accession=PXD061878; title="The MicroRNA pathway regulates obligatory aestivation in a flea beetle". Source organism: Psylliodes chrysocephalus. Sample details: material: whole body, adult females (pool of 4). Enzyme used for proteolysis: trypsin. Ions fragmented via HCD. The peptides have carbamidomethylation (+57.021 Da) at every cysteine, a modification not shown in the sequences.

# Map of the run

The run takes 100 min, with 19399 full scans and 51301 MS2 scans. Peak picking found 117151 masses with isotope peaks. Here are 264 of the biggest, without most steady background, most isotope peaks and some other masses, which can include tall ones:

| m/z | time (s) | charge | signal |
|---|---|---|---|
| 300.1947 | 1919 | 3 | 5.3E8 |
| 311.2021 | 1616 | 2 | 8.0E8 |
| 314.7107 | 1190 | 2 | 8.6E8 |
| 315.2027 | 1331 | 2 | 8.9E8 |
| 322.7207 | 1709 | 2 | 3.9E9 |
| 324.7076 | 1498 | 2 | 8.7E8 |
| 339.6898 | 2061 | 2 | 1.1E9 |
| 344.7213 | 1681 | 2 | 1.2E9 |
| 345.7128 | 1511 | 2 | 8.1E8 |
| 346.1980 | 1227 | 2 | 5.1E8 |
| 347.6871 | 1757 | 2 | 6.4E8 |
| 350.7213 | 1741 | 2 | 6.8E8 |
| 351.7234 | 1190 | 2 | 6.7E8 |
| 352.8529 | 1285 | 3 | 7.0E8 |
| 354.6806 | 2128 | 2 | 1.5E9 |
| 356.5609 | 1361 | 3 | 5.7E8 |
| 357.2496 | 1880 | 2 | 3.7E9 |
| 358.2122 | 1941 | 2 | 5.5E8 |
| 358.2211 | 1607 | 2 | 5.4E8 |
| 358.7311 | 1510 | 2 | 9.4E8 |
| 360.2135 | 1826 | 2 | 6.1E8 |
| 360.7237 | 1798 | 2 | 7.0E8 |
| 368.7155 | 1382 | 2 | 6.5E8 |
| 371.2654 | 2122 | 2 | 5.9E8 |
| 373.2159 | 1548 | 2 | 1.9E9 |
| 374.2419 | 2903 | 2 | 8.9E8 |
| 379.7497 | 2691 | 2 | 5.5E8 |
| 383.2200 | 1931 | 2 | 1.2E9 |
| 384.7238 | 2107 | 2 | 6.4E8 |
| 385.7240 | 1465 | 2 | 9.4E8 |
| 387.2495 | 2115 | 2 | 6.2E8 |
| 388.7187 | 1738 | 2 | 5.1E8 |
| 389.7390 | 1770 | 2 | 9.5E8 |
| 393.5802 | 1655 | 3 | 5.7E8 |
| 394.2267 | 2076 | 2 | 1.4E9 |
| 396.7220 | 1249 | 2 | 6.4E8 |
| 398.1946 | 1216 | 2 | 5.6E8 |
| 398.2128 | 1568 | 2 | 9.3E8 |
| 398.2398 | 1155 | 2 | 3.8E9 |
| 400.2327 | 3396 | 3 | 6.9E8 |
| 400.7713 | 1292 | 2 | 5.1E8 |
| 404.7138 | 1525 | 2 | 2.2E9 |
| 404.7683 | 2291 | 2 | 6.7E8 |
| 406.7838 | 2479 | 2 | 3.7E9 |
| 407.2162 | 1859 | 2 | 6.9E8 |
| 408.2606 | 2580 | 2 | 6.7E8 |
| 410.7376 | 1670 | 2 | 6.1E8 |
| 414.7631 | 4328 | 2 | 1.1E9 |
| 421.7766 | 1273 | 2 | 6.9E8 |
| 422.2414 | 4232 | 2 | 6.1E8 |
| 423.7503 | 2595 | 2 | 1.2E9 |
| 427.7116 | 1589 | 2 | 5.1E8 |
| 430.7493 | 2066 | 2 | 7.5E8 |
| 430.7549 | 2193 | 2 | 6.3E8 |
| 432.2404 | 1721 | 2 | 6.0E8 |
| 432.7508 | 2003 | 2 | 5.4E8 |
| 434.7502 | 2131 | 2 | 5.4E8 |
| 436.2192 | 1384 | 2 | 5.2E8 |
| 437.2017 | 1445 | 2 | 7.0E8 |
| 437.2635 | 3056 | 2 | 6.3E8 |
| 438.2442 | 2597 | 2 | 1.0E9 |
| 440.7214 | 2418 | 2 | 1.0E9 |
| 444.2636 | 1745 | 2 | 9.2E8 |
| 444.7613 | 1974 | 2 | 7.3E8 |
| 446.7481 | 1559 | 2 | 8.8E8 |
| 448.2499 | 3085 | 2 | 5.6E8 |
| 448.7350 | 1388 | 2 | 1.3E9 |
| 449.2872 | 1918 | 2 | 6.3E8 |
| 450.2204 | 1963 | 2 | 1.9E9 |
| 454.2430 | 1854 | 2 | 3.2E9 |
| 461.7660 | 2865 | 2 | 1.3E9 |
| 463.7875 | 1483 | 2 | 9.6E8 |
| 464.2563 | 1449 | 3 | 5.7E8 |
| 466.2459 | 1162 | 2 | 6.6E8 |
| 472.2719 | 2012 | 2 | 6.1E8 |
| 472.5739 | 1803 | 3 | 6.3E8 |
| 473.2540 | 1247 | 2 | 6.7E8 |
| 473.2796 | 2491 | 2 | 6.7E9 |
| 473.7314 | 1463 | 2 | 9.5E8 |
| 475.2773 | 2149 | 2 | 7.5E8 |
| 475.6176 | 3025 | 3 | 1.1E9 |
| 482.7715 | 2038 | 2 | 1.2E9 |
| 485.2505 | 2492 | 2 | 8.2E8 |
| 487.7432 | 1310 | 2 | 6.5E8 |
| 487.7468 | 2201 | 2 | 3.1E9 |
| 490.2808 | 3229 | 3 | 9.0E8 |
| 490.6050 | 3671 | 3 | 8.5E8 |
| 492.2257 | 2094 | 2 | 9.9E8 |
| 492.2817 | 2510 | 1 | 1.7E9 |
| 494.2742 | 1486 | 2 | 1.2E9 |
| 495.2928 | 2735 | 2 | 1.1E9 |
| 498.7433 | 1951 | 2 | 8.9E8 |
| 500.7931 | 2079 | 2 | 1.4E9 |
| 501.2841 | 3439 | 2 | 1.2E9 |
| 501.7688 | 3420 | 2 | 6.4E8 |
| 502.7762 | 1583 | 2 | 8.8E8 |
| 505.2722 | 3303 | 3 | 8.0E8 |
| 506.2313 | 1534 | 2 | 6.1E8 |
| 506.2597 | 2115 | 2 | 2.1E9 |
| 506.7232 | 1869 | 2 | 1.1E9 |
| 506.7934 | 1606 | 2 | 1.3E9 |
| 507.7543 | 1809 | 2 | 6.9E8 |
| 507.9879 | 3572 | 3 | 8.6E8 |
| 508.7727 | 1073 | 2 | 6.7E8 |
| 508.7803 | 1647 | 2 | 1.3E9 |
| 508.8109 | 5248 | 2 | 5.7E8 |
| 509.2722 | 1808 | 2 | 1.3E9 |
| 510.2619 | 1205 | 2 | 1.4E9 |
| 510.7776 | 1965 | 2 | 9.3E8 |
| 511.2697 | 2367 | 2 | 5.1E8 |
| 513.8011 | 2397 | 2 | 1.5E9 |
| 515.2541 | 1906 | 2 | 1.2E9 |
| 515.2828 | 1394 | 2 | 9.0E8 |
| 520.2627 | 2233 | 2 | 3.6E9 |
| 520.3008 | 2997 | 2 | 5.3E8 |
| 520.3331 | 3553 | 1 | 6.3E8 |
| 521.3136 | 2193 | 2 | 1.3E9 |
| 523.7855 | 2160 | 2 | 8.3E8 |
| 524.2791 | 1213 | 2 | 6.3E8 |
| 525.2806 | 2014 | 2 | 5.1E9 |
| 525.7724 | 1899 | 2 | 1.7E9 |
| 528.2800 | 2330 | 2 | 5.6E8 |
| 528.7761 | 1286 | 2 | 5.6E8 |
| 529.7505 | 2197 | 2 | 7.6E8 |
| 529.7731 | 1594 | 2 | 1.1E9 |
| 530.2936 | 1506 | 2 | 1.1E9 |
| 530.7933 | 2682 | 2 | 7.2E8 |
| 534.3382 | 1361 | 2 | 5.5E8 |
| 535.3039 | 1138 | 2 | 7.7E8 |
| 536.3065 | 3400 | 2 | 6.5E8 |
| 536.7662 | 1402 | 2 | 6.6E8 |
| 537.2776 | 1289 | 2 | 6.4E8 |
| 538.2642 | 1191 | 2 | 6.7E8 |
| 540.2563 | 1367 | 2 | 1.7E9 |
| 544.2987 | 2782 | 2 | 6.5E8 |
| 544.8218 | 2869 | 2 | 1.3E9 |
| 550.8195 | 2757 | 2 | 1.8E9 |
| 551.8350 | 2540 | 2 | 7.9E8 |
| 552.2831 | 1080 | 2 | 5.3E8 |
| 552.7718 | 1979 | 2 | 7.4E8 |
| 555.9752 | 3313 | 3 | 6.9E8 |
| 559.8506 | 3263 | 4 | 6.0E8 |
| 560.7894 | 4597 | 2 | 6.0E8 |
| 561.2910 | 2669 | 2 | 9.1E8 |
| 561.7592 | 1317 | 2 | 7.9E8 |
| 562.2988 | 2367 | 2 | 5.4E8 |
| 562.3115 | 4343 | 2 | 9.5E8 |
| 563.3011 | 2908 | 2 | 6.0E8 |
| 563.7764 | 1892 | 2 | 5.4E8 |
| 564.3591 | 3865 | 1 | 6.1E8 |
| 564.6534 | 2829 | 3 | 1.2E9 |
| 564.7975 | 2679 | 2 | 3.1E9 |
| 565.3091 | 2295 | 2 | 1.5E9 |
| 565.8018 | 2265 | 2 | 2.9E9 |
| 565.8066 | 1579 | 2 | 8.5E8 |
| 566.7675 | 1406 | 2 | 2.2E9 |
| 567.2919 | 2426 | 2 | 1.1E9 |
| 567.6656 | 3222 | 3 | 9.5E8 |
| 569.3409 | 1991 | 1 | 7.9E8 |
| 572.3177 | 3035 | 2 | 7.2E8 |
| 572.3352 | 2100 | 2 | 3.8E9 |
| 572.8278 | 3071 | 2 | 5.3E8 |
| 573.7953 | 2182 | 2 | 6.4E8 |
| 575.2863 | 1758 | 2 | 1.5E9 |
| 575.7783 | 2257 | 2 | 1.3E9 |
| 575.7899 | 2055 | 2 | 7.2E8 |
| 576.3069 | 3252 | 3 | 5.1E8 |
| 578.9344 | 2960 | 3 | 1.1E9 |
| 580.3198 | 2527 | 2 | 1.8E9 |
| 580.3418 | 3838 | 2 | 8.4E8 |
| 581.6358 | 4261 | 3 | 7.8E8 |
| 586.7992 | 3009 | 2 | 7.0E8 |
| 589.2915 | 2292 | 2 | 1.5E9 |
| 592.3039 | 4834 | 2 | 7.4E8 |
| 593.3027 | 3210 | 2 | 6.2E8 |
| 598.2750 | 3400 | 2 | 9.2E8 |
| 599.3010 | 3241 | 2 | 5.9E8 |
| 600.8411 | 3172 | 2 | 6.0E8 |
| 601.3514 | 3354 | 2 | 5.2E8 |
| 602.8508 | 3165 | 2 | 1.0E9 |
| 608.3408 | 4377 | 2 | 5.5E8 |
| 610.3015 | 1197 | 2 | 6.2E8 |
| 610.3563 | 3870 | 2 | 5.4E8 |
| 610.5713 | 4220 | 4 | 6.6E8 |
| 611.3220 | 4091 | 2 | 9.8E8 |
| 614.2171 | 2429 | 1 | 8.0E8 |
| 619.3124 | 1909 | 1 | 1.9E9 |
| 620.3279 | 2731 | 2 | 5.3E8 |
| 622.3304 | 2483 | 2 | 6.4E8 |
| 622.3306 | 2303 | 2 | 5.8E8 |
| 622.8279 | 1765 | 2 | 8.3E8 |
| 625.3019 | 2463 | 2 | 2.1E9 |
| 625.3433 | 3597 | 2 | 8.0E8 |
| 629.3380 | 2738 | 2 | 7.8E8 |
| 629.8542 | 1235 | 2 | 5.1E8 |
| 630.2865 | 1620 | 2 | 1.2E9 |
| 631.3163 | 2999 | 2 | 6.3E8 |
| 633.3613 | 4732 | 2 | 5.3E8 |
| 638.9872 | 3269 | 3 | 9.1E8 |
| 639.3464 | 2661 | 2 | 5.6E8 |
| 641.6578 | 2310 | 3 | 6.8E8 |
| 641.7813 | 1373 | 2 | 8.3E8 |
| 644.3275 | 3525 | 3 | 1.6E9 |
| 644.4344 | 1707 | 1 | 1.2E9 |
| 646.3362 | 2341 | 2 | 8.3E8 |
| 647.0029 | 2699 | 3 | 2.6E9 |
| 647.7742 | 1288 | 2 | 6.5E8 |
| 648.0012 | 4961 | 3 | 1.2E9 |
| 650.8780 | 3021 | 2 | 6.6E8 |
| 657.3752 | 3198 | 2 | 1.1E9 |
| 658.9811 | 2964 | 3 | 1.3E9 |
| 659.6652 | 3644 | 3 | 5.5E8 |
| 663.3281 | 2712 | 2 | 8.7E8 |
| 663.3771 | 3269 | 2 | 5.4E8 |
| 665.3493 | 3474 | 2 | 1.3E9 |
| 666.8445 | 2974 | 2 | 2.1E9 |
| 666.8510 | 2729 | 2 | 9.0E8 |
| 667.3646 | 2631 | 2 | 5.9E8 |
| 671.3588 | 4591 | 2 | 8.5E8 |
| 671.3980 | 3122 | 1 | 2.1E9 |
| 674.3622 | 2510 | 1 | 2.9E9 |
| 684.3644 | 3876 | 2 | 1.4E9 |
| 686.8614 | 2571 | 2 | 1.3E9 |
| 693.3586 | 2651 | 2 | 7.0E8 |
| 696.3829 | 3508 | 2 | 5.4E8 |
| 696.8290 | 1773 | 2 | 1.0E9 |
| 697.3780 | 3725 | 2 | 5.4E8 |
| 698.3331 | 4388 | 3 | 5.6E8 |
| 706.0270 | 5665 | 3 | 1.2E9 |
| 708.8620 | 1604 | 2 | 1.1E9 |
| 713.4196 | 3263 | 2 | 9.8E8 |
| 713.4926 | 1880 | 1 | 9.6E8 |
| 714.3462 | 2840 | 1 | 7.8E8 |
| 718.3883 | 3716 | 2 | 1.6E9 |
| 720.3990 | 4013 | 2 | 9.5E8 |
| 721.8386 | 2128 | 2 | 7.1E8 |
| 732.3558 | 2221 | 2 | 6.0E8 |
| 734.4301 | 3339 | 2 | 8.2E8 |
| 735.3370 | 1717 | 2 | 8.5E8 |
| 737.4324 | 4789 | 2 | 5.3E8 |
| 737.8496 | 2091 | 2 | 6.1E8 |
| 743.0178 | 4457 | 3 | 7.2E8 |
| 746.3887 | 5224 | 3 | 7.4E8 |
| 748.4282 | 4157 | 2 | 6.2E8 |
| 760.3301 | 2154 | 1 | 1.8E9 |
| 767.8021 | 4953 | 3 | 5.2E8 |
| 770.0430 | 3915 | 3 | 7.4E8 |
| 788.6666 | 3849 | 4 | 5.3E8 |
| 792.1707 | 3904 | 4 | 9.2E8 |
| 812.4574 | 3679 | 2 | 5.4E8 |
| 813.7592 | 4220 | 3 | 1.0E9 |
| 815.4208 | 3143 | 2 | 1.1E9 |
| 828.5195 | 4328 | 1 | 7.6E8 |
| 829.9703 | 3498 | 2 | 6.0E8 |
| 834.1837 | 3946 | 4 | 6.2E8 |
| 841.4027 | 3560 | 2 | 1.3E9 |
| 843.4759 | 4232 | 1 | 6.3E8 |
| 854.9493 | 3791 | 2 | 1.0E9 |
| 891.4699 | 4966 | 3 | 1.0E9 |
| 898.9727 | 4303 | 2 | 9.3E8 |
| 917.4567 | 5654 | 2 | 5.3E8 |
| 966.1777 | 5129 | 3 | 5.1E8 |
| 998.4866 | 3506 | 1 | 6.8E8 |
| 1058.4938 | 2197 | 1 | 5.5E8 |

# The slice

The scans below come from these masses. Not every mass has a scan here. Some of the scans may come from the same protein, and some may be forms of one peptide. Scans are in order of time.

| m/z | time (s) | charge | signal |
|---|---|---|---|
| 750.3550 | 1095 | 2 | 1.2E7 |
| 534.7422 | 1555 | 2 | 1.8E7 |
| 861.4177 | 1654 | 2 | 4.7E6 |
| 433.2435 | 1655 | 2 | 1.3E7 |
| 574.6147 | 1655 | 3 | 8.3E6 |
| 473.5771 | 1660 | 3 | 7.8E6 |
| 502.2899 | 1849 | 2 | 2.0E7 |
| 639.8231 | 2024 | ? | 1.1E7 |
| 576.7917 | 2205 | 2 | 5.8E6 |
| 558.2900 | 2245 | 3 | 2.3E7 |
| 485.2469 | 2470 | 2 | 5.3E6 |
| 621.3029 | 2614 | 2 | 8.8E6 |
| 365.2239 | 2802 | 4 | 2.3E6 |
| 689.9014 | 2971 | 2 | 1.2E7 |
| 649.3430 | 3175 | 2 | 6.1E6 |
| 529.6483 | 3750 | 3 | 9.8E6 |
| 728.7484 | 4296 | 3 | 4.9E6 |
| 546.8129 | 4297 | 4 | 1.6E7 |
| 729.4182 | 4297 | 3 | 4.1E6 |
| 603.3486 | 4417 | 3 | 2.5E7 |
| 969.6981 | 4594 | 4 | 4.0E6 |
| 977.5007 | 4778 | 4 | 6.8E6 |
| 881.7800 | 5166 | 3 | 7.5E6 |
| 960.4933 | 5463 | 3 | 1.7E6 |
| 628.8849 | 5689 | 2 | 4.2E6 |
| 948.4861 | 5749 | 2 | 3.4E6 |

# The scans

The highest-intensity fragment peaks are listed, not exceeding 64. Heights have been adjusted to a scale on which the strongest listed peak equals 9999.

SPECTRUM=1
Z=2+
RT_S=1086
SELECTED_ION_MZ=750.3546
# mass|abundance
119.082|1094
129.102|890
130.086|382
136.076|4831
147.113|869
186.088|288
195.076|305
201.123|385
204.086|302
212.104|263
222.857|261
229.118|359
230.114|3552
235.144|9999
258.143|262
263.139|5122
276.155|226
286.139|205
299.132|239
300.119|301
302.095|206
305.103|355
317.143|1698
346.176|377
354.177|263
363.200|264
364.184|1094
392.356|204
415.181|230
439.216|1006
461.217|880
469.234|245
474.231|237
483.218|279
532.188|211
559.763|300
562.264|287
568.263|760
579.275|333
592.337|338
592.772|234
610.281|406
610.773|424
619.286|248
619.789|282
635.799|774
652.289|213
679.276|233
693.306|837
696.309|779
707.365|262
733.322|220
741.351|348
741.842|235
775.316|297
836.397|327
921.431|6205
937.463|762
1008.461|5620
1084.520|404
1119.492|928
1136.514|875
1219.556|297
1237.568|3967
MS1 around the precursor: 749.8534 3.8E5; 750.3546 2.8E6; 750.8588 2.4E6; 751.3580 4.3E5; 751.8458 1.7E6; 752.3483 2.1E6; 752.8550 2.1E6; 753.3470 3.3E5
Best candidate: YVTQSPQQEYEK (very high)
Protein: NADH dehydrogenase [ubiquinone] 1 beta subcomplex subunit 5, mitochondrial (PSYICH_LOCUS14134, A0A9P0D599)
Assigned peaks:
mz,ion
129.102,y1-H2O
130.086,y1-NH3
136.076,imm(Y)
147.113,y1
201.123,int(VT)
212.104,int(TQ-H2O)
230.114,int(TQ)
235.144,a2
258.143,y2-H2O
263.139,b2
276.155,y2
299.132,int(TQS-H2O)
317.143,int(TQS)
346.176,b3-H2O
354.177,int(PQQ)
364.184,b3
439.216,y3
461.217,y7++
474.231,b4-H2O
483.218,int(PQQE)
559.763,y9-H2O++
568.263,y4
579.275,b5
610.281,y10-H2O++
610.773,y10-NH3++
619.286,y10++
619.789,y10++ M+1
696.309,y5
741.351,p-H2O++
741.842,p-NH3++
921.431,y7
1008.461,y8
1119.492,y9-NH3
1136.514,y9
1219.556,y10-H2O
1237.568,y10

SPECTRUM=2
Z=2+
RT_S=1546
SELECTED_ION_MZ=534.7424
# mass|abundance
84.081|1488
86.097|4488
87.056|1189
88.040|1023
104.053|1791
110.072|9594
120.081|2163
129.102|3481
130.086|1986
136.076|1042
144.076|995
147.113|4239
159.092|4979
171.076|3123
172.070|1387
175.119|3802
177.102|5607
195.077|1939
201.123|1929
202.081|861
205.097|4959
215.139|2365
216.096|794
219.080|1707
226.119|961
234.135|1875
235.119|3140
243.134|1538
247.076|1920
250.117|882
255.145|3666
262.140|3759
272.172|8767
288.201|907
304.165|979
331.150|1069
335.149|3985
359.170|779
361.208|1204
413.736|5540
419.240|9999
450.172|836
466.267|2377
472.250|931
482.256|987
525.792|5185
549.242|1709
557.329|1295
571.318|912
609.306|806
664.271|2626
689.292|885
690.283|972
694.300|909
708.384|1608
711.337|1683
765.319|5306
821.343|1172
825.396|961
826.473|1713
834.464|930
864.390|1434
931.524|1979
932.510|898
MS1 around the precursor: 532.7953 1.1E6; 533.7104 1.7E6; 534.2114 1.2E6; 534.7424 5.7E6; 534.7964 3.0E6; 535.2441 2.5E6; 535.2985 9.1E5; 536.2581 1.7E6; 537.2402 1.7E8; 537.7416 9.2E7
Best candidate: GFVTDVDCR (very high)
Protein: Glutamate--cysteine ligase (PSYICH_LOCUS5878, A0A9P0CSK8)
Assigned peaks:
mz,ion
88.040,imm(D)
120.081,imm(F)
175.119,y1
177.102,a2
205.097,b2
304.165,b3
335.149,y2
450.172,y3
549.242,y4
664.271,y5
765.319,y6
864.390,y7

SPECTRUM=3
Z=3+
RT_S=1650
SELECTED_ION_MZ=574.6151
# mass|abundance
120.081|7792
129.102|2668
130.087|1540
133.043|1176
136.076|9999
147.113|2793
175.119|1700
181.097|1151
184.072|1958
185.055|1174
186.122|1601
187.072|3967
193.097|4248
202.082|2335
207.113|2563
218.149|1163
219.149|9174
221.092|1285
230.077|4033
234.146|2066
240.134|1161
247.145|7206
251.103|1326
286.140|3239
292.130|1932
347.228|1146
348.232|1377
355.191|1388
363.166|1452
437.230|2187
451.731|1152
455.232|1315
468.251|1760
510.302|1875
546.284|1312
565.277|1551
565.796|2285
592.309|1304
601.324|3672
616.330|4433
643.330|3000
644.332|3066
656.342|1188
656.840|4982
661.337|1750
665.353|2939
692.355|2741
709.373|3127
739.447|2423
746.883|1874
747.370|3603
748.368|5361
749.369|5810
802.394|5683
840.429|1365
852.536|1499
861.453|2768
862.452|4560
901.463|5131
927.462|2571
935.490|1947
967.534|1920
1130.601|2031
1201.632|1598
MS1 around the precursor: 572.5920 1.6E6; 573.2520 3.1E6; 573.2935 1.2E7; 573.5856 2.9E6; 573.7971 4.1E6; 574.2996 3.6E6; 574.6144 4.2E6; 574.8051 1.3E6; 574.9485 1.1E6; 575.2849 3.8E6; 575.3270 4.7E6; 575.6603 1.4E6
Best candidate: NDYQAYYYRPVAAK (very high)
Protein: NADH dehydrogenase [ubiquinone] 1 beta subcomplex subunit 5, mitochondrial (PSYICH_LOCUS14134, A0A9P0D599)
Assigned peaks:
mz,ion
129.102,y1-H2O
130.087,y1-NH3
136.076,imm(Y)
147.113,y1
202.082,a2
218.149,y2
230.077,b2
363.166,int(YQA)
565.796,y9++
601.324,y10++
656.840,y11-NH3++
665.353,y11++
746.883,y12++
967.534,y8
1130.601,y9
1201.632,y10

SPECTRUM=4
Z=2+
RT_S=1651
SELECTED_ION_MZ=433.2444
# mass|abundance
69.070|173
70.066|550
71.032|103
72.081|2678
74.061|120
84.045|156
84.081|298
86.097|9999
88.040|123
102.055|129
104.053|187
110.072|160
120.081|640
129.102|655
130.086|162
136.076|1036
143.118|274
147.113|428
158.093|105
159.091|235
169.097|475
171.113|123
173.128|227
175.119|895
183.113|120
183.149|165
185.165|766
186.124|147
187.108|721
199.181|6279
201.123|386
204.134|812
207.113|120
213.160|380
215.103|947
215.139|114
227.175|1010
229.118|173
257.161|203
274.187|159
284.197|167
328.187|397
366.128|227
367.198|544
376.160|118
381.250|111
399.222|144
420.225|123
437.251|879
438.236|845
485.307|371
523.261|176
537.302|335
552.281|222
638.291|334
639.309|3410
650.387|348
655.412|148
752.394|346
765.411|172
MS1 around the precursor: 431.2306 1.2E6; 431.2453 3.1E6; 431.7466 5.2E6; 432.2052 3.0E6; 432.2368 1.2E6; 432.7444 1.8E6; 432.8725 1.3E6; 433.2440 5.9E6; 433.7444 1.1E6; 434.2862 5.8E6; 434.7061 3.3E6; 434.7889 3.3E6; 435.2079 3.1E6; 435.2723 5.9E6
Best candidate: LISDYVR (high)
Protein: nucleoside diphosphate phosphatase (PSYICH_LOCUS5833, A0A9P0CRR2)
Assigned peaks:
mz,ion
72.081,imm(V)
86.097,imm(L/I)
88.040,imm(D)
136.076,imm(Y)
158.093,y1-NH3
173.128,int(IS-CO)
175.119,y1
183.113,int(IS-H2O)
199.181,a2
201.123,int(IS)
227.175,b2
257.161,y2-NH3
274.187,y2
366.128,int(SDY)
420.225,y3-NH3
437.251,y3
552.281,y4
639.309,y5
752.394,y6

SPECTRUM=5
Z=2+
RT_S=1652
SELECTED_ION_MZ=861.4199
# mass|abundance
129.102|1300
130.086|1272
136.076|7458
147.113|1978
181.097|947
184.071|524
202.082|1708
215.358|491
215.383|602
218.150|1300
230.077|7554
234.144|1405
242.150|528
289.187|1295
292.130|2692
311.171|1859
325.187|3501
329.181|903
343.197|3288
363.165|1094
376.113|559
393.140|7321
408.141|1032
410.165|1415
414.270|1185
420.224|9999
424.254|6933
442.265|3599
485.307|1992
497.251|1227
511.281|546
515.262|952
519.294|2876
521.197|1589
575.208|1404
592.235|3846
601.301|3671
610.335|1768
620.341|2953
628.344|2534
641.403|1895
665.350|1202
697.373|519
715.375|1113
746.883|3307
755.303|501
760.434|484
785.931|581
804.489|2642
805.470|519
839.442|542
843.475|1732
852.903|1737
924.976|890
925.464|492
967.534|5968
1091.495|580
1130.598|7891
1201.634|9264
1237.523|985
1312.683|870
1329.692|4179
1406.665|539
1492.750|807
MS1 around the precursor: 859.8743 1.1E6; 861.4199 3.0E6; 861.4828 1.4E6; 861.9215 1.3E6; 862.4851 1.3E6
The same neutral mass as scan 3, in a different charge state and at about the same time. Shared peaks include that scan's b2, y1, y2, y8, y9, y10, y11++ and y12++.
Best candidate: NDYQAYYYRPVAAK (very high)
Protein: NADH dehydrogenase [ubiquinone] 1 beta subcomplex subunit 5, mitochondrial (PSYICH_LOCUS14134, A0A9P0D599)
Assigned peaks:
mz,ion
129.102,y1-H2O
130.086,y1-NH3
136.076,imm(Y)
147.113,y1
202.082,a2
218.150,y2
230.077,b2
242.150,int(VAA)
289.187,y3
292.130,int(YQ)
363.165,int(YQA)
376.113,b3-NH3
393.140,b3
485.307,y5
521.197,b4
575.208,b5-NH3
592.235,b5
641.403,y6
665.350,y11++
746.883,y12++
755.303,b6
852.903,p-NH3++
967.534,y8
1130.598,y9
1201.634,y10
1237.523,b9
1329.692,y11
1492.750,y12

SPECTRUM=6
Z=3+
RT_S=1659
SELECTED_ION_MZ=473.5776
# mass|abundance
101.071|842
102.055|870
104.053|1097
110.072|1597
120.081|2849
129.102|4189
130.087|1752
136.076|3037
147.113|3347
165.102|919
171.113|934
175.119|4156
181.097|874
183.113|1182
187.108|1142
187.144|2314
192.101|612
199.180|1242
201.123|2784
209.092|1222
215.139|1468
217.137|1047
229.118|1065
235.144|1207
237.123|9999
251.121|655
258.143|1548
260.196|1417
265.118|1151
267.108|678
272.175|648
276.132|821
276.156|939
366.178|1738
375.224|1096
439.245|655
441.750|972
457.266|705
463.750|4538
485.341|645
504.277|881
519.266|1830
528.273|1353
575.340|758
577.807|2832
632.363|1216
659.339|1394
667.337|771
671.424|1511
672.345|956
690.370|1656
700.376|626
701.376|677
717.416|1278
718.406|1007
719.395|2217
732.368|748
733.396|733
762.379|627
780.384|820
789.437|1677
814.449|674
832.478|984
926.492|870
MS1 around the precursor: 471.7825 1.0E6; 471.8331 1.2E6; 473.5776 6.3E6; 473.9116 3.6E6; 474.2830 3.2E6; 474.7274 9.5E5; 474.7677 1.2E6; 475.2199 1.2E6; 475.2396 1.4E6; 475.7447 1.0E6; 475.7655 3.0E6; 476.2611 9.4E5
Best candidate: TYVEHVDSLVEK (very high)
Protein: Uncharacterized protein (PSYICH_LOCUS12095, A0A9P0D055)
Assigned peaks:
mz,ion
102.055,imm(E)
110.072,imm(H)
129.102,y1-H2O
130.087,y1-NH3
136.076,imm(Y)
147.113,y1
183.113,int(SL-H2O)
201.123,int(SL)
229.118,int(VE)
237.123,a2
258.143,y2-H2O
265.118,b2
267.108,int(EH)
276.156,y2
366.178,int(VEH)
375.224,y3
463.750,y8++
519.266,y9-H2O++
528.273,y9++
575.340,y5
577.807,y10++
659.339,y11++
690.370,y6
789.437,y7
926.492,y8

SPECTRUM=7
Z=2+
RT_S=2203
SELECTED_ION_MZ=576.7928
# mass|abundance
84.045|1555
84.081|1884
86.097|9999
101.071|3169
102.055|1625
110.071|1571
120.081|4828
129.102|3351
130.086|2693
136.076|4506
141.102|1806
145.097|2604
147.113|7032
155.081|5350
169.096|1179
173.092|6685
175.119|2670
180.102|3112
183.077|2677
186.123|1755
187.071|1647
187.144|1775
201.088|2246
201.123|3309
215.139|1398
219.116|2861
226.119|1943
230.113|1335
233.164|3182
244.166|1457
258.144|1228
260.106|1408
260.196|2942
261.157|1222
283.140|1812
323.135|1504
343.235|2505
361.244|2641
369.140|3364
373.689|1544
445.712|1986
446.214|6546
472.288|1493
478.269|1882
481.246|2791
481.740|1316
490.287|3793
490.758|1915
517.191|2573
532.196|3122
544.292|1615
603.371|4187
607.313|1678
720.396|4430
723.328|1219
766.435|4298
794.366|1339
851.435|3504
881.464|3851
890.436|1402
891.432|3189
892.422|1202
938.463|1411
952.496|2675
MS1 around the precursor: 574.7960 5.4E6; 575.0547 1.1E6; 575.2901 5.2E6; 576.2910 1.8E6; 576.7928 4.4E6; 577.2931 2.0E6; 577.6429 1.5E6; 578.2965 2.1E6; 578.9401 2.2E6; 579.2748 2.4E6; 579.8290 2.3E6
Best candidate: EAADYLETIK (very high)
Protein: NADH dehydrogenase [ubiquinone] 1 beta subcomplex subunit 5, mitochondrial (PSYICH_LOCUS14134, A0A9P0D599)
Assigned peaks:
mz,ion
84.045,imm(E-H2O)
84.081,imm(K-NH3)
86.097,imm(L/I)
102.055,a1
129.102,y1-H2O
130.086,y1-NH3
136.076,imm(Y)
147.113,y1
173.092,a2
183.077,b2-H2O
187.071,int(AD)
187.144,int(TI-CO)
201.088,b2
215.139,int(TI)
260.196,y2
343.235,y3-H2O
361.244,y3
369.140,b4-H2O
490.287,y4
603.371,y5
766.435,y6
881.464,y7
952.496,y8

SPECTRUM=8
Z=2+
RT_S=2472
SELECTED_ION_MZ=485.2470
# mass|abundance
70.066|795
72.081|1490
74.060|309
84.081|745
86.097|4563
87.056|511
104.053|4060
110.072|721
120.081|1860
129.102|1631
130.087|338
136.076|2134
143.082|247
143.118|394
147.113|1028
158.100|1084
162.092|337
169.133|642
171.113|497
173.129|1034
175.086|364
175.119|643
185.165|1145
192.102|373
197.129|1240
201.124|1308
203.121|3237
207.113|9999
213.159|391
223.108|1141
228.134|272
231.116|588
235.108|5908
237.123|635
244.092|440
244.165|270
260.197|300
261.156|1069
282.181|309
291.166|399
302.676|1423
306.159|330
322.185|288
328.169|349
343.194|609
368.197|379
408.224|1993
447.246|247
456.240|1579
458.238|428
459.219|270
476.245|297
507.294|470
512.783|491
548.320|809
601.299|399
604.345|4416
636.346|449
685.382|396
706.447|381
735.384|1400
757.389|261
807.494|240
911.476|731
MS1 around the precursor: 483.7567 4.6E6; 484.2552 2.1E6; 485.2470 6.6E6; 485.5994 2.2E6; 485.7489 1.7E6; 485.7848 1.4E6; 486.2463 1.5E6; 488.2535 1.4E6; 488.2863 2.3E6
Best candidate: SFMPVFNK (very high)
Protein: Cytochrome P450 (PSYICH_LOCUS4892, A0A9P0CI13)
Assigned peaks:
mz,ion
70.066,imm(P)
72.081,imm(V)
84.081,imm(K-NH3)
87.056,imm(N)
104.053,imm(M)
120.081,imm(F)
129.102,y1-H2O
130.087,y1-NH3
147.113,y1
169.133,int(PV-CO)
197.129,int(PV)
207.113,a2
235.108,b2
261.156,y2
302.676,y5++
328.169,int(MPV)
368.197,y6++
408.224,y3
458.238,int(PVFN)
476.245,p-H2O++
507.294,y4
604.345,y5
735.384,y6

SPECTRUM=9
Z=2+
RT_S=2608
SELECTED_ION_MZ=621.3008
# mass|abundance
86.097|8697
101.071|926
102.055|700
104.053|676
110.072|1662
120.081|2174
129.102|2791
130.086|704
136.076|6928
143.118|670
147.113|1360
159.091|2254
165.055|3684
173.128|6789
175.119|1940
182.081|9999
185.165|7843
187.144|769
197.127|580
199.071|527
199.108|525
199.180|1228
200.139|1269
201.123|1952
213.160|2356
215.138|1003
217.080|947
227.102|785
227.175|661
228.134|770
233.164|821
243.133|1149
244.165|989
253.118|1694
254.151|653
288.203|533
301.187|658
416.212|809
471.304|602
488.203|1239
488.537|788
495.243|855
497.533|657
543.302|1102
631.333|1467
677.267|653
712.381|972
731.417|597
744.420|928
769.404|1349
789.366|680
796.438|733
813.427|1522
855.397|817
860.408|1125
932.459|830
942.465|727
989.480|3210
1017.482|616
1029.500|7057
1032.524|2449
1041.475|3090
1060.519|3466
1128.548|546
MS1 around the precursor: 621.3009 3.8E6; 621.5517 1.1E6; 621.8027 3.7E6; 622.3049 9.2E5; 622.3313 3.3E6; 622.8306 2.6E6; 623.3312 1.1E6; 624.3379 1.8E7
Best candidate: SLWRPEYGAY (very high)
Protein: Glutamate--cysteine ligase (PSYICH_LOCUS5878, A0A9P0CSK8)
Assigned peaks:
mz,ion
86.097,imm(L/I)
102.055,imm(E)
136.076,imm(Y)
159.091,imm(W)
173.128,a2
182.081,y1
199.108,int(PE-CO)
201.123,b2
227.102,int(PE)
253.118,y2
495.243,b8++
543.302,b4
769.404,b6
855.397,y7
932.459,b7
989.480,b8
1032.524,a9
1041.475,y8
1060.519,b9

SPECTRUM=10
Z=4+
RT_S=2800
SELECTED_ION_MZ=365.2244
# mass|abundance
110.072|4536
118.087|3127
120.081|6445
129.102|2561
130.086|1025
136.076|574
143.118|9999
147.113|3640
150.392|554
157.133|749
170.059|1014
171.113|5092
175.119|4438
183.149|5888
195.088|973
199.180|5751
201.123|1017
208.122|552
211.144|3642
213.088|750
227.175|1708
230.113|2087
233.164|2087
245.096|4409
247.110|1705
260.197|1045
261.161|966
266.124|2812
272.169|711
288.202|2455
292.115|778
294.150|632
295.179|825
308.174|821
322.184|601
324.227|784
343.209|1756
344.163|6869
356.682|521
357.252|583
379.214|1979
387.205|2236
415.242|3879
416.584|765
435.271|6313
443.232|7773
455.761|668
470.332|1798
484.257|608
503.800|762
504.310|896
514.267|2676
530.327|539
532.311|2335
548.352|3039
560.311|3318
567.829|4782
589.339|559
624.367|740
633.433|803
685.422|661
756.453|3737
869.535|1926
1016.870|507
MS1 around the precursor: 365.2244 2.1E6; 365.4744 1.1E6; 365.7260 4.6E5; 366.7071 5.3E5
Best candidate: PLLAGHIAHLFIR (very high)
Protein: Glutamate--cysteine ligase (PSYICH_LOCUS5878, A0A9P0CSK8)
Assigned peaks:
mz,ion
110.072,imm(H)
120.081,imm(F)
175.119,y1
183.149,a2
211.144,b2
266.124,int(AGH)
288.202,y2
295.179,b6++
322.184,int(HIA)
324.227,b3
343.209,y5++
416.584,y11+++
435.271,y3
455.761,b9++
503.800,y8++
532.311,y9++
548.352,y4
567.829,y10++
589.339,b6
624.367,y11++
756.453,y6
869.535,y7

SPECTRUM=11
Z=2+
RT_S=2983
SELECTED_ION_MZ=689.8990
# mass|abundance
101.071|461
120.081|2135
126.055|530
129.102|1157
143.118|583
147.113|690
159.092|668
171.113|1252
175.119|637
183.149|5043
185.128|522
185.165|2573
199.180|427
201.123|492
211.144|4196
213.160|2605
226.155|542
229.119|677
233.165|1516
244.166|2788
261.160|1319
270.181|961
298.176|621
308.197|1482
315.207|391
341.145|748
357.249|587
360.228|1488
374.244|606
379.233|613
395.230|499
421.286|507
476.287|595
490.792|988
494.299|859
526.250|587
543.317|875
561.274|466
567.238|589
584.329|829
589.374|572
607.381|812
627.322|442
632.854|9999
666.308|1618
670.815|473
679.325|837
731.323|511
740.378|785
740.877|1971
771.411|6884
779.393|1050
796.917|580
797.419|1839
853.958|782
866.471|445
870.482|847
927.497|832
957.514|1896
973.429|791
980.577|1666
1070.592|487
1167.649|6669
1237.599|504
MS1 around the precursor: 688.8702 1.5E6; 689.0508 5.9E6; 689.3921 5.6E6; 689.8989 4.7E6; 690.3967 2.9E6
Best candidate: LPPLSVPLGGTGNR selected as M+1 (high)
Protein: Nidogen (PSYICH_LOCUS5710, A0A9P0GBN4)
Assigned peaks:
mz,ion
143.118,int(LG-CO)
171.113,int(LG)
175.119,y1
183.149,a2
201.123,int(LS)
211.144,b2
298.176,int(PLS)
308.197,b3
395.230,int(PPLS)
421.286,b4
494.299,int(PPLSV)
561.274,y6
584.329,y12++
589.374,b6-H2O
607.381,b6
632.854,y13++
771.411,y8
870.482,y9
957.514,y10
1070.592,y11
1167.649,y12

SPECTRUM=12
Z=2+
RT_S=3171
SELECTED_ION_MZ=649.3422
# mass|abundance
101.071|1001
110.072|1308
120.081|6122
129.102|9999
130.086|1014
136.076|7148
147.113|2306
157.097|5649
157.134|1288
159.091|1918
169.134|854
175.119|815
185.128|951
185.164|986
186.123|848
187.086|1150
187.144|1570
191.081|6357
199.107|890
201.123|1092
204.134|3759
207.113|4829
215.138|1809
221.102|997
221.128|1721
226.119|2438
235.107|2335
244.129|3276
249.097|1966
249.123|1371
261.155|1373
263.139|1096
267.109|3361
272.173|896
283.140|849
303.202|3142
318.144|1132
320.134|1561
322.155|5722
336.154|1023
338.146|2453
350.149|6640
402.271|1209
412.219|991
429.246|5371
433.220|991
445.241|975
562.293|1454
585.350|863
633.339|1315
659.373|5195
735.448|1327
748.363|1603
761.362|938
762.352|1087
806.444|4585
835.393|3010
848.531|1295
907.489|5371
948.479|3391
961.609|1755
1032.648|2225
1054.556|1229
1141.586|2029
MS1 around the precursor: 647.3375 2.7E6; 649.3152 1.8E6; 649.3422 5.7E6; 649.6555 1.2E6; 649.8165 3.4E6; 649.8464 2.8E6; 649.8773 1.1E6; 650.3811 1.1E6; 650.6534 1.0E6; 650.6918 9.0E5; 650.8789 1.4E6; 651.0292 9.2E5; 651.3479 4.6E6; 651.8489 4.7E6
Best candidate: GVSFTFGAEVVGK (very high)
Protein: Serine/threonine-protein phosphatase (PSYICH_LOCUS12124, A0A9P0CYR0)
Assigned peaks:
mz,ion
120.081,imm(F)
129.102,a2
130.086,y1-NH3
147.113,y1
157.097,b2
186.123,y2-H2O
204.134,y2
226.119,b3-H2O
244.129,b3
303.202,y3
318.144,int(SFT-H2O)
336.154,int(SFT)
402.271,y4
445.241,y9-H2O++
562.293,y11-H2O++
659.373,y7
806.444,y8
907.489,y9
1054.556,y10
1141.586,y11

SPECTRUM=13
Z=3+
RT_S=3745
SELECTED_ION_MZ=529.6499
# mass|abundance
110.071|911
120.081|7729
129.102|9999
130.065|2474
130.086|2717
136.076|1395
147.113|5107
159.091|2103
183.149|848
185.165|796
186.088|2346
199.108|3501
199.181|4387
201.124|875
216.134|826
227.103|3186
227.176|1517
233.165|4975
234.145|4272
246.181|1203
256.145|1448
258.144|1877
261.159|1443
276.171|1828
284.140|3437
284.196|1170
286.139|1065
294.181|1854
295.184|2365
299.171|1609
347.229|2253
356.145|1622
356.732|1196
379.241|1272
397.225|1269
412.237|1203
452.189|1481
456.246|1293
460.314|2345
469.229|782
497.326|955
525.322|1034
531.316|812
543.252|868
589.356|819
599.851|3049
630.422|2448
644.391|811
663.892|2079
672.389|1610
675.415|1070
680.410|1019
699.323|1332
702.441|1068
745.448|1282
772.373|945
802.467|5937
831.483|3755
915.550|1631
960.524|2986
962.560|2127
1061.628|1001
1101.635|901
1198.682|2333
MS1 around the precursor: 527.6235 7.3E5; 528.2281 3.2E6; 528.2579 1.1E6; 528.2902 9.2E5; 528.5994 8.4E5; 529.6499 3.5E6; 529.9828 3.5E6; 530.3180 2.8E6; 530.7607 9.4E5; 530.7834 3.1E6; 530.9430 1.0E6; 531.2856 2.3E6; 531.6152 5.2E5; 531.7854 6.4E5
Best candidate: LFKPWLGDGLLISK (very high)
Protein: Cytochrome P450 (PSYICH_LOCUS4892, A0A9P0CI13)
Assigned peaks:
mz,ion
120.081,imm(F)
129.102,y1-H2O
130.086,y1-NH3
147.113,y1
159.091,imm(W)
199.181,int(LL-CO)
201.124,int(IS)
216.134,y2-H2O
227.176,int(LL)
233.165,a2
234.145,y2
256.145,int(PW-CO)
261.159,b2
276.171,int(FK)
284.140,int(PW)
284.196,int(GLL)
286.139,int(LGD)
347.229,y3
397.225,int(PWL)
412.237,int(KPW)
460.314,y4
525.322,int(KPWL)
599.851,y11++
630.422,y6
644.391,a5
663.892,y12++
672.389,b5
745.448,y7
802.467,y8
915.550,y9
1101.635,y10
1198.682,y11

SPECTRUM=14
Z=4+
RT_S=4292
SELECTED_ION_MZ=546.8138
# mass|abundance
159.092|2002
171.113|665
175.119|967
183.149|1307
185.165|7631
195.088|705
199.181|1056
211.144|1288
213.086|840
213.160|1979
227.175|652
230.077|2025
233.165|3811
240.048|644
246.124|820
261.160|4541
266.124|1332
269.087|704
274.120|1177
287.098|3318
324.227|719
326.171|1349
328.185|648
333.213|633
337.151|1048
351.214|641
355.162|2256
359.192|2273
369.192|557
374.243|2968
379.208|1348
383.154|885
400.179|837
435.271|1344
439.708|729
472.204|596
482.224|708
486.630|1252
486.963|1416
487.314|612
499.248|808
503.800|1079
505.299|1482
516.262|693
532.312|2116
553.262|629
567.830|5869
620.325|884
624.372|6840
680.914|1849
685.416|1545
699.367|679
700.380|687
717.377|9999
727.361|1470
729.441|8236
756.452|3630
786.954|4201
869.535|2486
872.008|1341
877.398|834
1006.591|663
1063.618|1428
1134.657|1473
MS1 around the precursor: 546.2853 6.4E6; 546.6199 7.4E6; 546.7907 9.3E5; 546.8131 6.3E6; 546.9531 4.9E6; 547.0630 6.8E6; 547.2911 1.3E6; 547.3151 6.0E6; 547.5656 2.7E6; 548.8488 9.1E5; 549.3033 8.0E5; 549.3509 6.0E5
Relative to scan 10, this peptide measures about 726.36 Da heavier. Recurring here: scan 10's y1, y3, y6, y7, y8++, y9++, y10++ and y11++.
Best candidate: LVDNGIDPLLAGHIAHLFIR (very high)
Protein: Glutamate--cysteine ligase (PSYICH_LOCUS5878, A0A9P0CSK8)
Assigned peaks:
mz,ion
171.113,int(GI)
175.119,y1
183.149,int(PL-CO)
185.165,a2
195.088,int(GH)
199.181,int(LL-CO)
211.144,int(PL)
213.086,int(DP)
213.160,b2
227.175,int(LL)
230.077,int(DN)
233.165,int(LF-CO)
261.160,int(LF)
266.124,int(AGH)
287.098,int(DNG)
324.227,int(PLL)
326.171,int(IDP)
328.185,b3
374.243,int(LFI)
379.208,int(LAGH)
435.271,y3
482.224,b5-NH3
486.630,y13+++
486.963,y13+++ M+1
499.248,b5
503.800,y8++
532.312,y9++
567.830,y10++
624.372,y11++
680.914,y12++
685.416,y5
699.367,a7
727.361,b7
729.441,y13++
756.452,y6
786.954,y14++
869.535,y7
872.008,y16++
1006.591,y8
1063.618,y9
1134.657,y10

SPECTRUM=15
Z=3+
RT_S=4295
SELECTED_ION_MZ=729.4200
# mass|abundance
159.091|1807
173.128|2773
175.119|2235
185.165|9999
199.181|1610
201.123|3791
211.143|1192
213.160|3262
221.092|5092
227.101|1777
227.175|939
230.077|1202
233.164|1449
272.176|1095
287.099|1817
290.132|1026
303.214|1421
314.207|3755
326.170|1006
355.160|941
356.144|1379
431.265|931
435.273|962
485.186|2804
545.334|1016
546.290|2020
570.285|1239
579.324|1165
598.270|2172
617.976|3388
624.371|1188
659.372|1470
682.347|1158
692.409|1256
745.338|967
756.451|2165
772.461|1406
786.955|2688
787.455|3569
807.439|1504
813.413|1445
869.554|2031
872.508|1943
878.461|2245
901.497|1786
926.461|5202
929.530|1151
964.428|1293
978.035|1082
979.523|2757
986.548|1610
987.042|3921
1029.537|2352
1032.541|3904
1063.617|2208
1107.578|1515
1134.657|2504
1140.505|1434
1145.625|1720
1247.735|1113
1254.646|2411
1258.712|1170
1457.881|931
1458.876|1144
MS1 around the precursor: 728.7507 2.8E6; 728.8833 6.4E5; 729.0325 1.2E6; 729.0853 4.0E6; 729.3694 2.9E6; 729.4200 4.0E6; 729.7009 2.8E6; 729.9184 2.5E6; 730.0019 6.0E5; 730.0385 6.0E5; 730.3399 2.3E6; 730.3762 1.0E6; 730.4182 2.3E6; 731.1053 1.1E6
Best candidate: LVDNGIDPLLAGHIAHLFIR selected as M+2 (low); or LVDN[Deamidated]GIDPLLAGHIAHLFIR selected as M+1 (low)
Deamidation and a 13C precursor both add about 1 Da.
Protein: Glutamate--cysteine ligase (PSYICH_LOCUS5878, A0A9P0CSK8)
Assigned peaks, taking the likeliest candidate:
mz,ion
175.119,y1
185.165,a2
213.160,b2
287.099,int(DNG)
326.170,int(IDP)
435.273,y3
624.371,y11++
756.451,y6
786.955,y14++
787.455,y14++ M+1
978.035,y18-NH3++
986.548,y18++
987.042,y18++ M+1
1063.617,y9
1134.657,y10
1247.735,y11
1457.881,y13
1458.876,y13 M+1

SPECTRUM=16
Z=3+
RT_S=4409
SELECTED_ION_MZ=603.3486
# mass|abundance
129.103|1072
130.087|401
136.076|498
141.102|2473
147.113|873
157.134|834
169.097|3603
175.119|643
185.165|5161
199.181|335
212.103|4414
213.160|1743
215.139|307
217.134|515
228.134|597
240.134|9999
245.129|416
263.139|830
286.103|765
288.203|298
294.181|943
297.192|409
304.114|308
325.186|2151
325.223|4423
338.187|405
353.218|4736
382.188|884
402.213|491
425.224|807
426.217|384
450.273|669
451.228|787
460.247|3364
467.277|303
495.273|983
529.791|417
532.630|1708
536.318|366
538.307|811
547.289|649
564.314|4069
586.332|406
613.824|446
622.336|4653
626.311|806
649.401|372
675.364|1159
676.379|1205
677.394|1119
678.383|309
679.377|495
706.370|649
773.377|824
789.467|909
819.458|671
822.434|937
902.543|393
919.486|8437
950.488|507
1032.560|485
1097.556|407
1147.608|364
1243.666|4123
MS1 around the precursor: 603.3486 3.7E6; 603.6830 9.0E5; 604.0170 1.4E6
Best candidate: LVPAAIPNIPFHIMFK (very high)
Protein: Minor histocompatibility antigen H13 (PSYICH_LOCUS3776, A0A9P0CP11)
Assigned peaks:
mz,ion
129.103,y1-H2O
130.087,y1-NH3
147.113,y1
185.165,a2
213.160,b2
240.134,int(PAA)
294.181,y2
325.186,int(IPN)
338.187,y5++
353.218,int(PAAI)
382.188,int(PFH)
425.224,y3
450.273,int(PAAIP)
460.247,y7++
495.273,int(IPFH)
532.630,y14+++
538.307,y4
564.314,int(PAAIPN)
613.824,y10-NH3++
622.336,y10++
626.311,int(PFHIM)
675.364,y5
706.370,int(PNIPFH)
773.377,int(PFHIMF)
822.434,y6
919.486,y7
1243.666,y10

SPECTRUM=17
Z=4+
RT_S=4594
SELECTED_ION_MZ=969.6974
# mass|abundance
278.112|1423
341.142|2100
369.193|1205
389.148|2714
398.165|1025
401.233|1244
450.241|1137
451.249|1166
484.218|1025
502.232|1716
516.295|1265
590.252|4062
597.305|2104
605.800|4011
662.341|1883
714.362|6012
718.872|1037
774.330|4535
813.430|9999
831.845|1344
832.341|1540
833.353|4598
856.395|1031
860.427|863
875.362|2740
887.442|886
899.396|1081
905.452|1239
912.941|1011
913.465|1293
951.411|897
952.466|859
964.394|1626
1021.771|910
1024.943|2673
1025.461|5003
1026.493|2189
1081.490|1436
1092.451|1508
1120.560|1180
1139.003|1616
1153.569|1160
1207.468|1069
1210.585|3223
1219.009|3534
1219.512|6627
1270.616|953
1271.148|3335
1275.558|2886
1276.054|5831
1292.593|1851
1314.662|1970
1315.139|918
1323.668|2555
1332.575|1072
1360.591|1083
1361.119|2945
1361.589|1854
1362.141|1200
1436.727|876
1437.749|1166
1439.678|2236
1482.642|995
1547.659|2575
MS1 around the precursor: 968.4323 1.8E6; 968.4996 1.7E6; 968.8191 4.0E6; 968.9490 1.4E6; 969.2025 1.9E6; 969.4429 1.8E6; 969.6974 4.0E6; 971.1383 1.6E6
Best candidate: IMRPTDVPDQGLLCDLLWSDPDKDQMGWGENDR selected as M+3 (very high)
Protein: Serine/threonine-protein phosphatase (PSYICH_LOCUS12124, A0A9P0CYR0)
Assigned peaks:
mz,ion
389.148,int(LCD)
398.165,int(PDQG)
401.233,b3
502.232,int(LLCD)
590.252,y5
605.800,b11++
662.341,b12++
714.362,b6
718.872,b13++
774.330,y13++
813.430,b7
831.845,y14++
832.341,y14++ M+1
833.353,y7
875.362,y15++
912.941,b16++
964.394,y8
1024.943,y17++
1081.490,y18++
1092.451,y9
1139.003,y19++
1153.569,b10
1207.468,y10
1210.585,b11
1219.009,y20++
1219.512,y20++ M+1
1275.558,y21++
1276.054,y21++ M+1
1323.668,b12
1360.591,y23++
1547.659,y13

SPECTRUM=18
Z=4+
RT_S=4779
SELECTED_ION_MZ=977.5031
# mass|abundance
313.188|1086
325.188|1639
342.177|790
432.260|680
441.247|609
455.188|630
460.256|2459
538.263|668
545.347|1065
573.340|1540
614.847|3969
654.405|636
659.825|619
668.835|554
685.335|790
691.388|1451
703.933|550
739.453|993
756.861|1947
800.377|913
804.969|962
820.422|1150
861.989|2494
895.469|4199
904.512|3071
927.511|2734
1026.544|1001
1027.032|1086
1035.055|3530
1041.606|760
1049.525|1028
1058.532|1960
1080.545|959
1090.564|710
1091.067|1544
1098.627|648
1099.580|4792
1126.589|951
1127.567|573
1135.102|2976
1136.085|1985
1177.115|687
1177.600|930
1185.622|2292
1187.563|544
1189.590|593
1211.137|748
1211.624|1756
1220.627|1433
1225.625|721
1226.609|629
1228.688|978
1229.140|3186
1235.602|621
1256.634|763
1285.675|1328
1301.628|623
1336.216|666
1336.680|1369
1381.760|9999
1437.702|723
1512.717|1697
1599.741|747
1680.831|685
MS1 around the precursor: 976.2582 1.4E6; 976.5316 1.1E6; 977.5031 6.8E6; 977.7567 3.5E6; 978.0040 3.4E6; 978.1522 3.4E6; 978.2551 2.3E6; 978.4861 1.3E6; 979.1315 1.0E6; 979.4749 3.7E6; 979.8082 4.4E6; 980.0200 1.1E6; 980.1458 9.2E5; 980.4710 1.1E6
Best candidate: VKDYNSITQWTLSTAENTMNMAVEVGRPIATPVIR selected as M+1 (high)
Protein: Uncharacterized protein (PSYICH_LOCUS5122, A0A9P0CQG7)
Assigned peaks:
mz,ion
325.188,b3-H2O
654.405,y12++
659.825,b11-H2O++
668.835,b11++
703.933,y13++
739.453,y14++
804.969,y15++
820.422,b7
861.989,y16++
927.511,y17++
1026.544,y19-NH3++
1035.055,y19++
1049.525,b9
1090.564,y20-H2O++
1091.067,y20-NH3++
1099.580,y20++
1126.589,y21-NH3++
1135.102,y21++
1177.115,y22-NH3++
1185.622,y22++
1220.627,y23-NH3++
1229.140,y23++
1235.602,b10
1285.675,y24++
1336.216,y25++
1336.680,b11

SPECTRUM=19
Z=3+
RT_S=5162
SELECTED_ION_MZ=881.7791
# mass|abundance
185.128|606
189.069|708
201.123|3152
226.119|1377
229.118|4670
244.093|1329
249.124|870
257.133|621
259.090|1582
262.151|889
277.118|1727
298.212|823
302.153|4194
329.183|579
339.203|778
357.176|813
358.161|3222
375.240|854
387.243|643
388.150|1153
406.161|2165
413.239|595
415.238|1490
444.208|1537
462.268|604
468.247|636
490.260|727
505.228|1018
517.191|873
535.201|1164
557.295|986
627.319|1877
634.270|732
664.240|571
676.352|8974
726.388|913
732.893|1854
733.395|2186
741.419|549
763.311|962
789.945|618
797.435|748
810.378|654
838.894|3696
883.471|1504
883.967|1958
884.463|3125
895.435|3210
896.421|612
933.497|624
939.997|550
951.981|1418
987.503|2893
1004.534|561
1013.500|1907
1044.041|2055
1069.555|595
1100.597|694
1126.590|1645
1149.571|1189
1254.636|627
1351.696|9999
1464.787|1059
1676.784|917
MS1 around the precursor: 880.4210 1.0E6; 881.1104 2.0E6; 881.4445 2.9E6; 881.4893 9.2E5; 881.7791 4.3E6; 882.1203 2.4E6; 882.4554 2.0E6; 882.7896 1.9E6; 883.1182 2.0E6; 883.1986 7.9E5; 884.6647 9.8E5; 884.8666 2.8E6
Best candidate: VEEFEEIGMLLPQLESAVHDLSR selected as M+2 (very high)
Protein: Nucleolar protein 56 (PSYICH_LOCUS4104, A0A9P0CQ90)
Assigned peaks:
mz,ion
189.069,int(GM)
201.123,a2
226.119,int(PQ)
229.118,b2
249.124,int(EF-CO)
262.151,y2
277.118,int(EF)
302.153,int(IGM)
339.203,int(LPQ)
358.161,b3
375.240,y3
388.150,int(EEF-H2O)
406.161,int(EEF)
415.238,int(IGML)
468.247,int(PQLE)
490.260,y4
505.228,b4
535.201,int(EEFE)
627.319,y5
634.270,b5
676.352,y12++
726.388,y6
732.893,y13++
733.395,y13++ M+1
763.311,b6
797.435,y7
883.471,y16++
883.967,y16++ M+1
884.463,y8
939.997,y17++
1004.534,y18++
1013.500,y9
1126.590,y10
1254.636,y11
1351.696,y12
1464.787,y13

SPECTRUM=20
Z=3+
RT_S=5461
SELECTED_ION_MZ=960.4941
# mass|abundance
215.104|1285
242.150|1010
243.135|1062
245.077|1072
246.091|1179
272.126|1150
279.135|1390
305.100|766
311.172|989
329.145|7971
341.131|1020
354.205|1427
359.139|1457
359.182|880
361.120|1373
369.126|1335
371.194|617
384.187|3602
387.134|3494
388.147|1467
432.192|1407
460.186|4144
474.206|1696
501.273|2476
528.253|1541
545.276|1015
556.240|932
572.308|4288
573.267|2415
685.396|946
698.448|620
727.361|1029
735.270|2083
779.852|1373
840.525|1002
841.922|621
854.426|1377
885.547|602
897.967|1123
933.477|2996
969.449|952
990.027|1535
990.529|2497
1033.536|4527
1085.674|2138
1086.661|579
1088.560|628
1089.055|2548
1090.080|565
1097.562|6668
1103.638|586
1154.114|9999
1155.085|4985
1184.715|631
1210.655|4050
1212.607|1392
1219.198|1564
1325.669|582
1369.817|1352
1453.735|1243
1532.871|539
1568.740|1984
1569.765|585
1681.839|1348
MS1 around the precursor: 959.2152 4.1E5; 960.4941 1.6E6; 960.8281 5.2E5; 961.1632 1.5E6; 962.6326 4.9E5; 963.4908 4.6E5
Best candidate: VDNMIIQSIALLDQLDKDVNTFSMR (very high)
Protein: Nucleolar protein 56 (PSYICH_LOCUS4104, A0A9P0CQ90)
Assigned peaks:
mz,ion
215.104,b2
242.150,int(IQ)
246.091,int(NM)
329.145,b3
361.120,int(DNM)
432.192,a4
460.186,b4
474.206,int(DNMI)
545.276,a5
556.240,b5-NH3
573.267,b5
727.361,y12++
854.426,y7
897.967,y15++
933.477,y16++
969.449,y8
990.027,y17++
990.529,y17++ M+1
1033.536,y18++
1088.560,y19-H2O++
1089.055,y19-NH3++
1097.562,y9
1154.114,y20++
1210.655,y21++
1325.669,y11
1453.735,y12
1568.740,y13
1681.839,y14

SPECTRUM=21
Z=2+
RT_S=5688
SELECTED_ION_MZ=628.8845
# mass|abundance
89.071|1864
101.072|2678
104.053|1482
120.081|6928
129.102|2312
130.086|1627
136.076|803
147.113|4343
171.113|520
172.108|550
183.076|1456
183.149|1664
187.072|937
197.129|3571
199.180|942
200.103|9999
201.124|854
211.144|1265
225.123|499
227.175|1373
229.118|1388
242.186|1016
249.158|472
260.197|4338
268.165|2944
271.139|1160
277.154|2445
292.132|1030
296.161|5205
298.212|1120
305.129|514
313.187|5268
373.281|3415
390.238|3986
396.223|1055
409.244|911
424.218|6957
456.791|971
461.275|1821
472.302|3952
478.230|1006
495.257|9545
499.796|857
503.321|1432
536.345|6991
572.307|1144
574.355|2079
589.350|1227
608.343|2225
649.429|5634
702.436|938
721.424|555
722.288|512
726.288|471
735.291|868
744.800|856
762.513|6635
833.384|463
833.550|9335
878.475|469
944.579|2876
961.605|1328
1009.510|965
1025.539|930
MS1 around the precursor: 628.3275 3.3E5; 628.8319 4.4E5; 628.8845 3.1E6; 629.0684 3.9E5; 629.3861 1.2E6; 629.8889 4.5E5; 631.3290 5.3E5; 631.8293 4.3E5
Best candidate: [Gln->pyro-Glu]-QLAQALIYLLK (very high)
Protein: mRNA-decapping enzyme C-terminal domain-containing protein (PSYICH_LOCUS11371, A0A9P0CYW2)
Assigned peaks:
mz,ion
101.072,imm(Q)
129.102,y1-H2O
130.086,y1-NH3
136.076,imm(Y)
147.113,y1
172.108,int(AQ-CO)
197.129,a2
199.180,int(LI-CO)
200.103,int(AQ)
225.123,b2
227.175,int(LI)
242.186,y2-H2O
249.158,int(IY-CO)
260.197,y2
268.165,a3
271.139,int(AQA)
277.154,int(IY)
296.161,b3
298.212,int(ALI)
313.187,int(LAQ)
373.281,y3
390.238,int(LIY)
396.223,a4
424.218,b4
461.275,int(ALIY)
478.230,b5-NH3
495.257,b5
503.321,int(LIYL)
536.345,y4
608.343,b6
649.429,y5
721.424,b7
762.513,y6
833.550,y7
944.579,y8-NH3
961.605,y8

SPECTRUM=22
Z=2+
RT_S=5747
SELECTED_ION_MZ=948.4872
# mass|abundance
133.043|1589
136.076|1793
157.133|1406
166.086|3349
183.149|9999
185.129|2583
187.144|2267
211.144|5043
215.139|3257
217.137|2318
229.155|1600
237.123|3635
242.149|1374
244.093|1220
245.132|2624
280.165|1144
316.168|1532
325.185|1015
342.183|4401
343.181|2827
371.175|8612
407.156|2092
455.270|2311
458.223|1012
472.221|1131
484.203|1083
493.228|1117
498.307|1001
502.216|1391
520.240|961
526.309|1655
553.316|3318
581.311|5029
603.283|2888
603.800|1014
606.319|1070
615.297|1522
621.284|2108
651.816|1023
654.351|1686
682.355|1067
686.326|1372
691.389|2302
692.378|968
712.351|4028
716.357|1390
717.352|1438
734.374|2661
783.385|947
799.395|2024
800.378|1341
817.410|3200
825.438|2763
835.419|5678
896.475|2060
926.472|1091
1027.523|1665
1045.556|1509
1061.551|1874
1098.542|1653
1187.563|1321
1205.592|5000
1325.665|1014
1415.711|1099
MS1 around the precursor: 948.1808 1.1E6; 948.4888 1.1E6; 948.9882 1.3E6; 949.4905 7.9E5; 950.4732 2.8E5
Best candidate: TLYDQLTPLCPIMLAF (very high)
Protein: Glutamate--cysteine ligase (PSYICH_LOCUS5878, A0A9P0CSK8)
Assigned peaks:
mz,ion
133.043,imm(C(cam))
136.076,imm(Y)
166.086,y1
187.144,a2
215.139,b2
237.123,y2
316.168,int(MLA)
342.183,int(PIM)
371.175,int(PLC)
407.156,int(YDQ)
455.270,int(PIML)
458.223,int(DQLT)
472.221,int(TPLC)
493.228,b4
502.216,int(CPIM)
520.240,int(LYDQ)
526.309,int(PIMLA)
581.311,int(PLCPI)
603.283,b5-H2O
621.284,b5
691.389,y6
712.351,int(PLCPIM)
716.357,b6-H2O
717.352,b6-NH3
734.374,b6
817.410,b7-H2O
835.419,b7
1045.556,b9
1061.551,y9
1187.563,b10-H2O
1205.592,b10
1415.711,b12

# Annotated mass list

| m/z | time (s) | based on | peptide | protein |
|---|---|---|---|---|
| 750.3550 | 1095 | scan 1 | YVTQSPQQEYEK | NADH dehydrogenase [ubiquinone] 1 beta subcomplex subunit 5, mitochondrial (A0A9P0D599) |
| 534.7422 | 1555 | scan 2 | GFVTDVDCR | Glutamate--cysteine ligase (A0A9P0CSK8) |
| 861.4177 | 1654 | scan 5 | NDYQAYYYRPVAAK | NADH dehydrogenase [ubiquinone] 1 beta subcomplex subunit 5, mitochondrial (A0A9P0D599) |
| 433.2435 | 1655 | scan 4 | LISDYVR | nucleoside diphosphate phosphatase (A0A9P0CRR2) |
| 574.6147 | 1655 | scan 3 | NDYQAYYYRPVAAK | NADH dehydrogenase [ubiquinone] 1 beta subcomplex subunit 5, mitochondrial (A0A9P0D599) |
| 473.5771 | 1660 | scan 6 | TYVEHVDSLVEK | Uncharacterized protein (A0A9P0D055) |
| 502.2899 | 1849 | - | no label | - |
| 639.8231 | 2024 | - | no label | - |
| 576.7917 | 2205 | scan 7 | EAADYLETIK | NADH dehydrogenase [ubiquinone] 1 beta subcomplex subunit 5, mitochondrial (A0A9P0D599) |
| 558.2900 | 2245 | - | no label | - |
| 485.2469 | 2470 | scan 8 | SFMPVFNK | Cytochrome P450 (A0A9P0CI13) |
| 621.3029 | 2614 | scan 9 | SLWRPEYGAY | Glutamate--cysteine ligase (A0A9P0CSK8) |
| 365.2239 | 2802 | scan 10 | PLLAGHIAHLFIR | Glutamate--cysteine ligase (A0A9P0CSK8) |
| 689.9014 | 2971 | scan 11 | LPPLSVPLGGTGNR selected as M+1 | Nidogen (A0A9P0GBN4) |
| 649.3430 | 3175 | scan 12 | GVSFTFGAEVVGK | Serine/threonine-protein phosphatase (A0A9P0CYR0) |
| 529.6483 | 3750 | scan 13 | LFKPWLGDGLLISK | Cytochrome P450 (A0A9P0CI13) |
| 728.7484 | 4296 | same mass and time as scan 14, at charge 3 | LVDNGIDPLLAGHIAHLFIR | Glutamate--cysteine ligase (A0A9P0CSK8) |
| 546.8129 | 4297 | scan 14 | LVDNGIDPLLAGHIAHLFIR | Glutamate--cysteine ligase (A0A9P0CSK8) |
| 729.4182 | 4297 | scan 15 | LVDNGIDPLLAGHIAHLFIR selected as M+2 (uncertain) | Glutamate--cysteine ligase (A0A9P0CSK8) |
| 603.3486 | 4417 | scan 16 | LVPAAIPNIPFHIMFK | Minor histocompatibility antigen H13 (A0A9P0CP11) |
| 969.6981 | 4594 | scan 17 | IMRPTDVPDQGLLCDLLWSDPDKDQMGWGENDR selected as M+3 | Serine/threonine-protein phosphatase (A0A9P0CYR0) |
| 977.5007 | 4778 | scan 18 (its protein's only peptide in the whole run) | VKDYNSITQWTLSTAENTMNMAVEVGRPIATPVIR selected as M+1 | Uncharacterized protein (A0A9P0CQG7) (rests on one peptide) |
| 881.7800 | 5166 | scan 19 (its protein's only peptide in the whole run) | VEEFEEIGMLLPQLESAVHDLSR selected as M+2 | Nucleolar protein 56 (A0A9P0CQ90) (rests on one peptide) |
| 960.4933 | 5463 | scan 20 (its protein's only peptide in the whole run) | VDNMIIQSIALLDQLDKDVNTFSMR | Nucleolar protein 56 (A0A9P0CQ90) (rests on one peptide) |
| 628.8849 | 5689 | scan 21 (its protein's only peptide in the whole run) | [Gln->pyro-Glu]-QLAQALIYLLK | mRNA-decapping enzyme C-terminal domain-containing protein (A0A9P0CYW2) (rests on one peptide) |
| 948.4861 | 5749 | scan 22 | TLYDQLTPLCPIMLAF | Glutamate--cysteine ligase (A0A9P0CSK8) |

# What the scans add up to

- Scans 1, 3, 5 and 7: 3 peptides of NADH dehydrogenase [ubiquinone] 1 beta subcomplex subunit 5, mitochondrial (PSYICH_LOCUS14134, A0A9P0D599). These scans cover residues 102-113, 142-155 and 162-171 of its 173 residues.
- Scans 2, 9, 10, 14, 15 and 22: 5 peptides of Glutamate--cysteine ligase (PSYICH_LOCUS5878, A0A9P0CSK8). These scans cover residues 91-100, 260-275, 284-292 and 354-373 of its 638 residues.
- Scans 8 and 13: 2 peptides of Cytochrome P450 (PSYICH_LOCUS4892, A0A9P0CI13). These scans cover residues 128-141 and 163-170 of its 559 residues.
- Scans 12 and 17: 2 peptides of Serine/threonine-protein phosphatase (PSYICH_LOCUS12124, A0A9P0CYR0). These scans cover residues 189-234 of its 327 residues.
- Scans 19 and 20: 2 peptides of Nucleolar protein 56 (PSYICH_LOCUS4104, A0A9P0CQ90). These scans cover residues 19-41 and 166-190 of its 539 residues.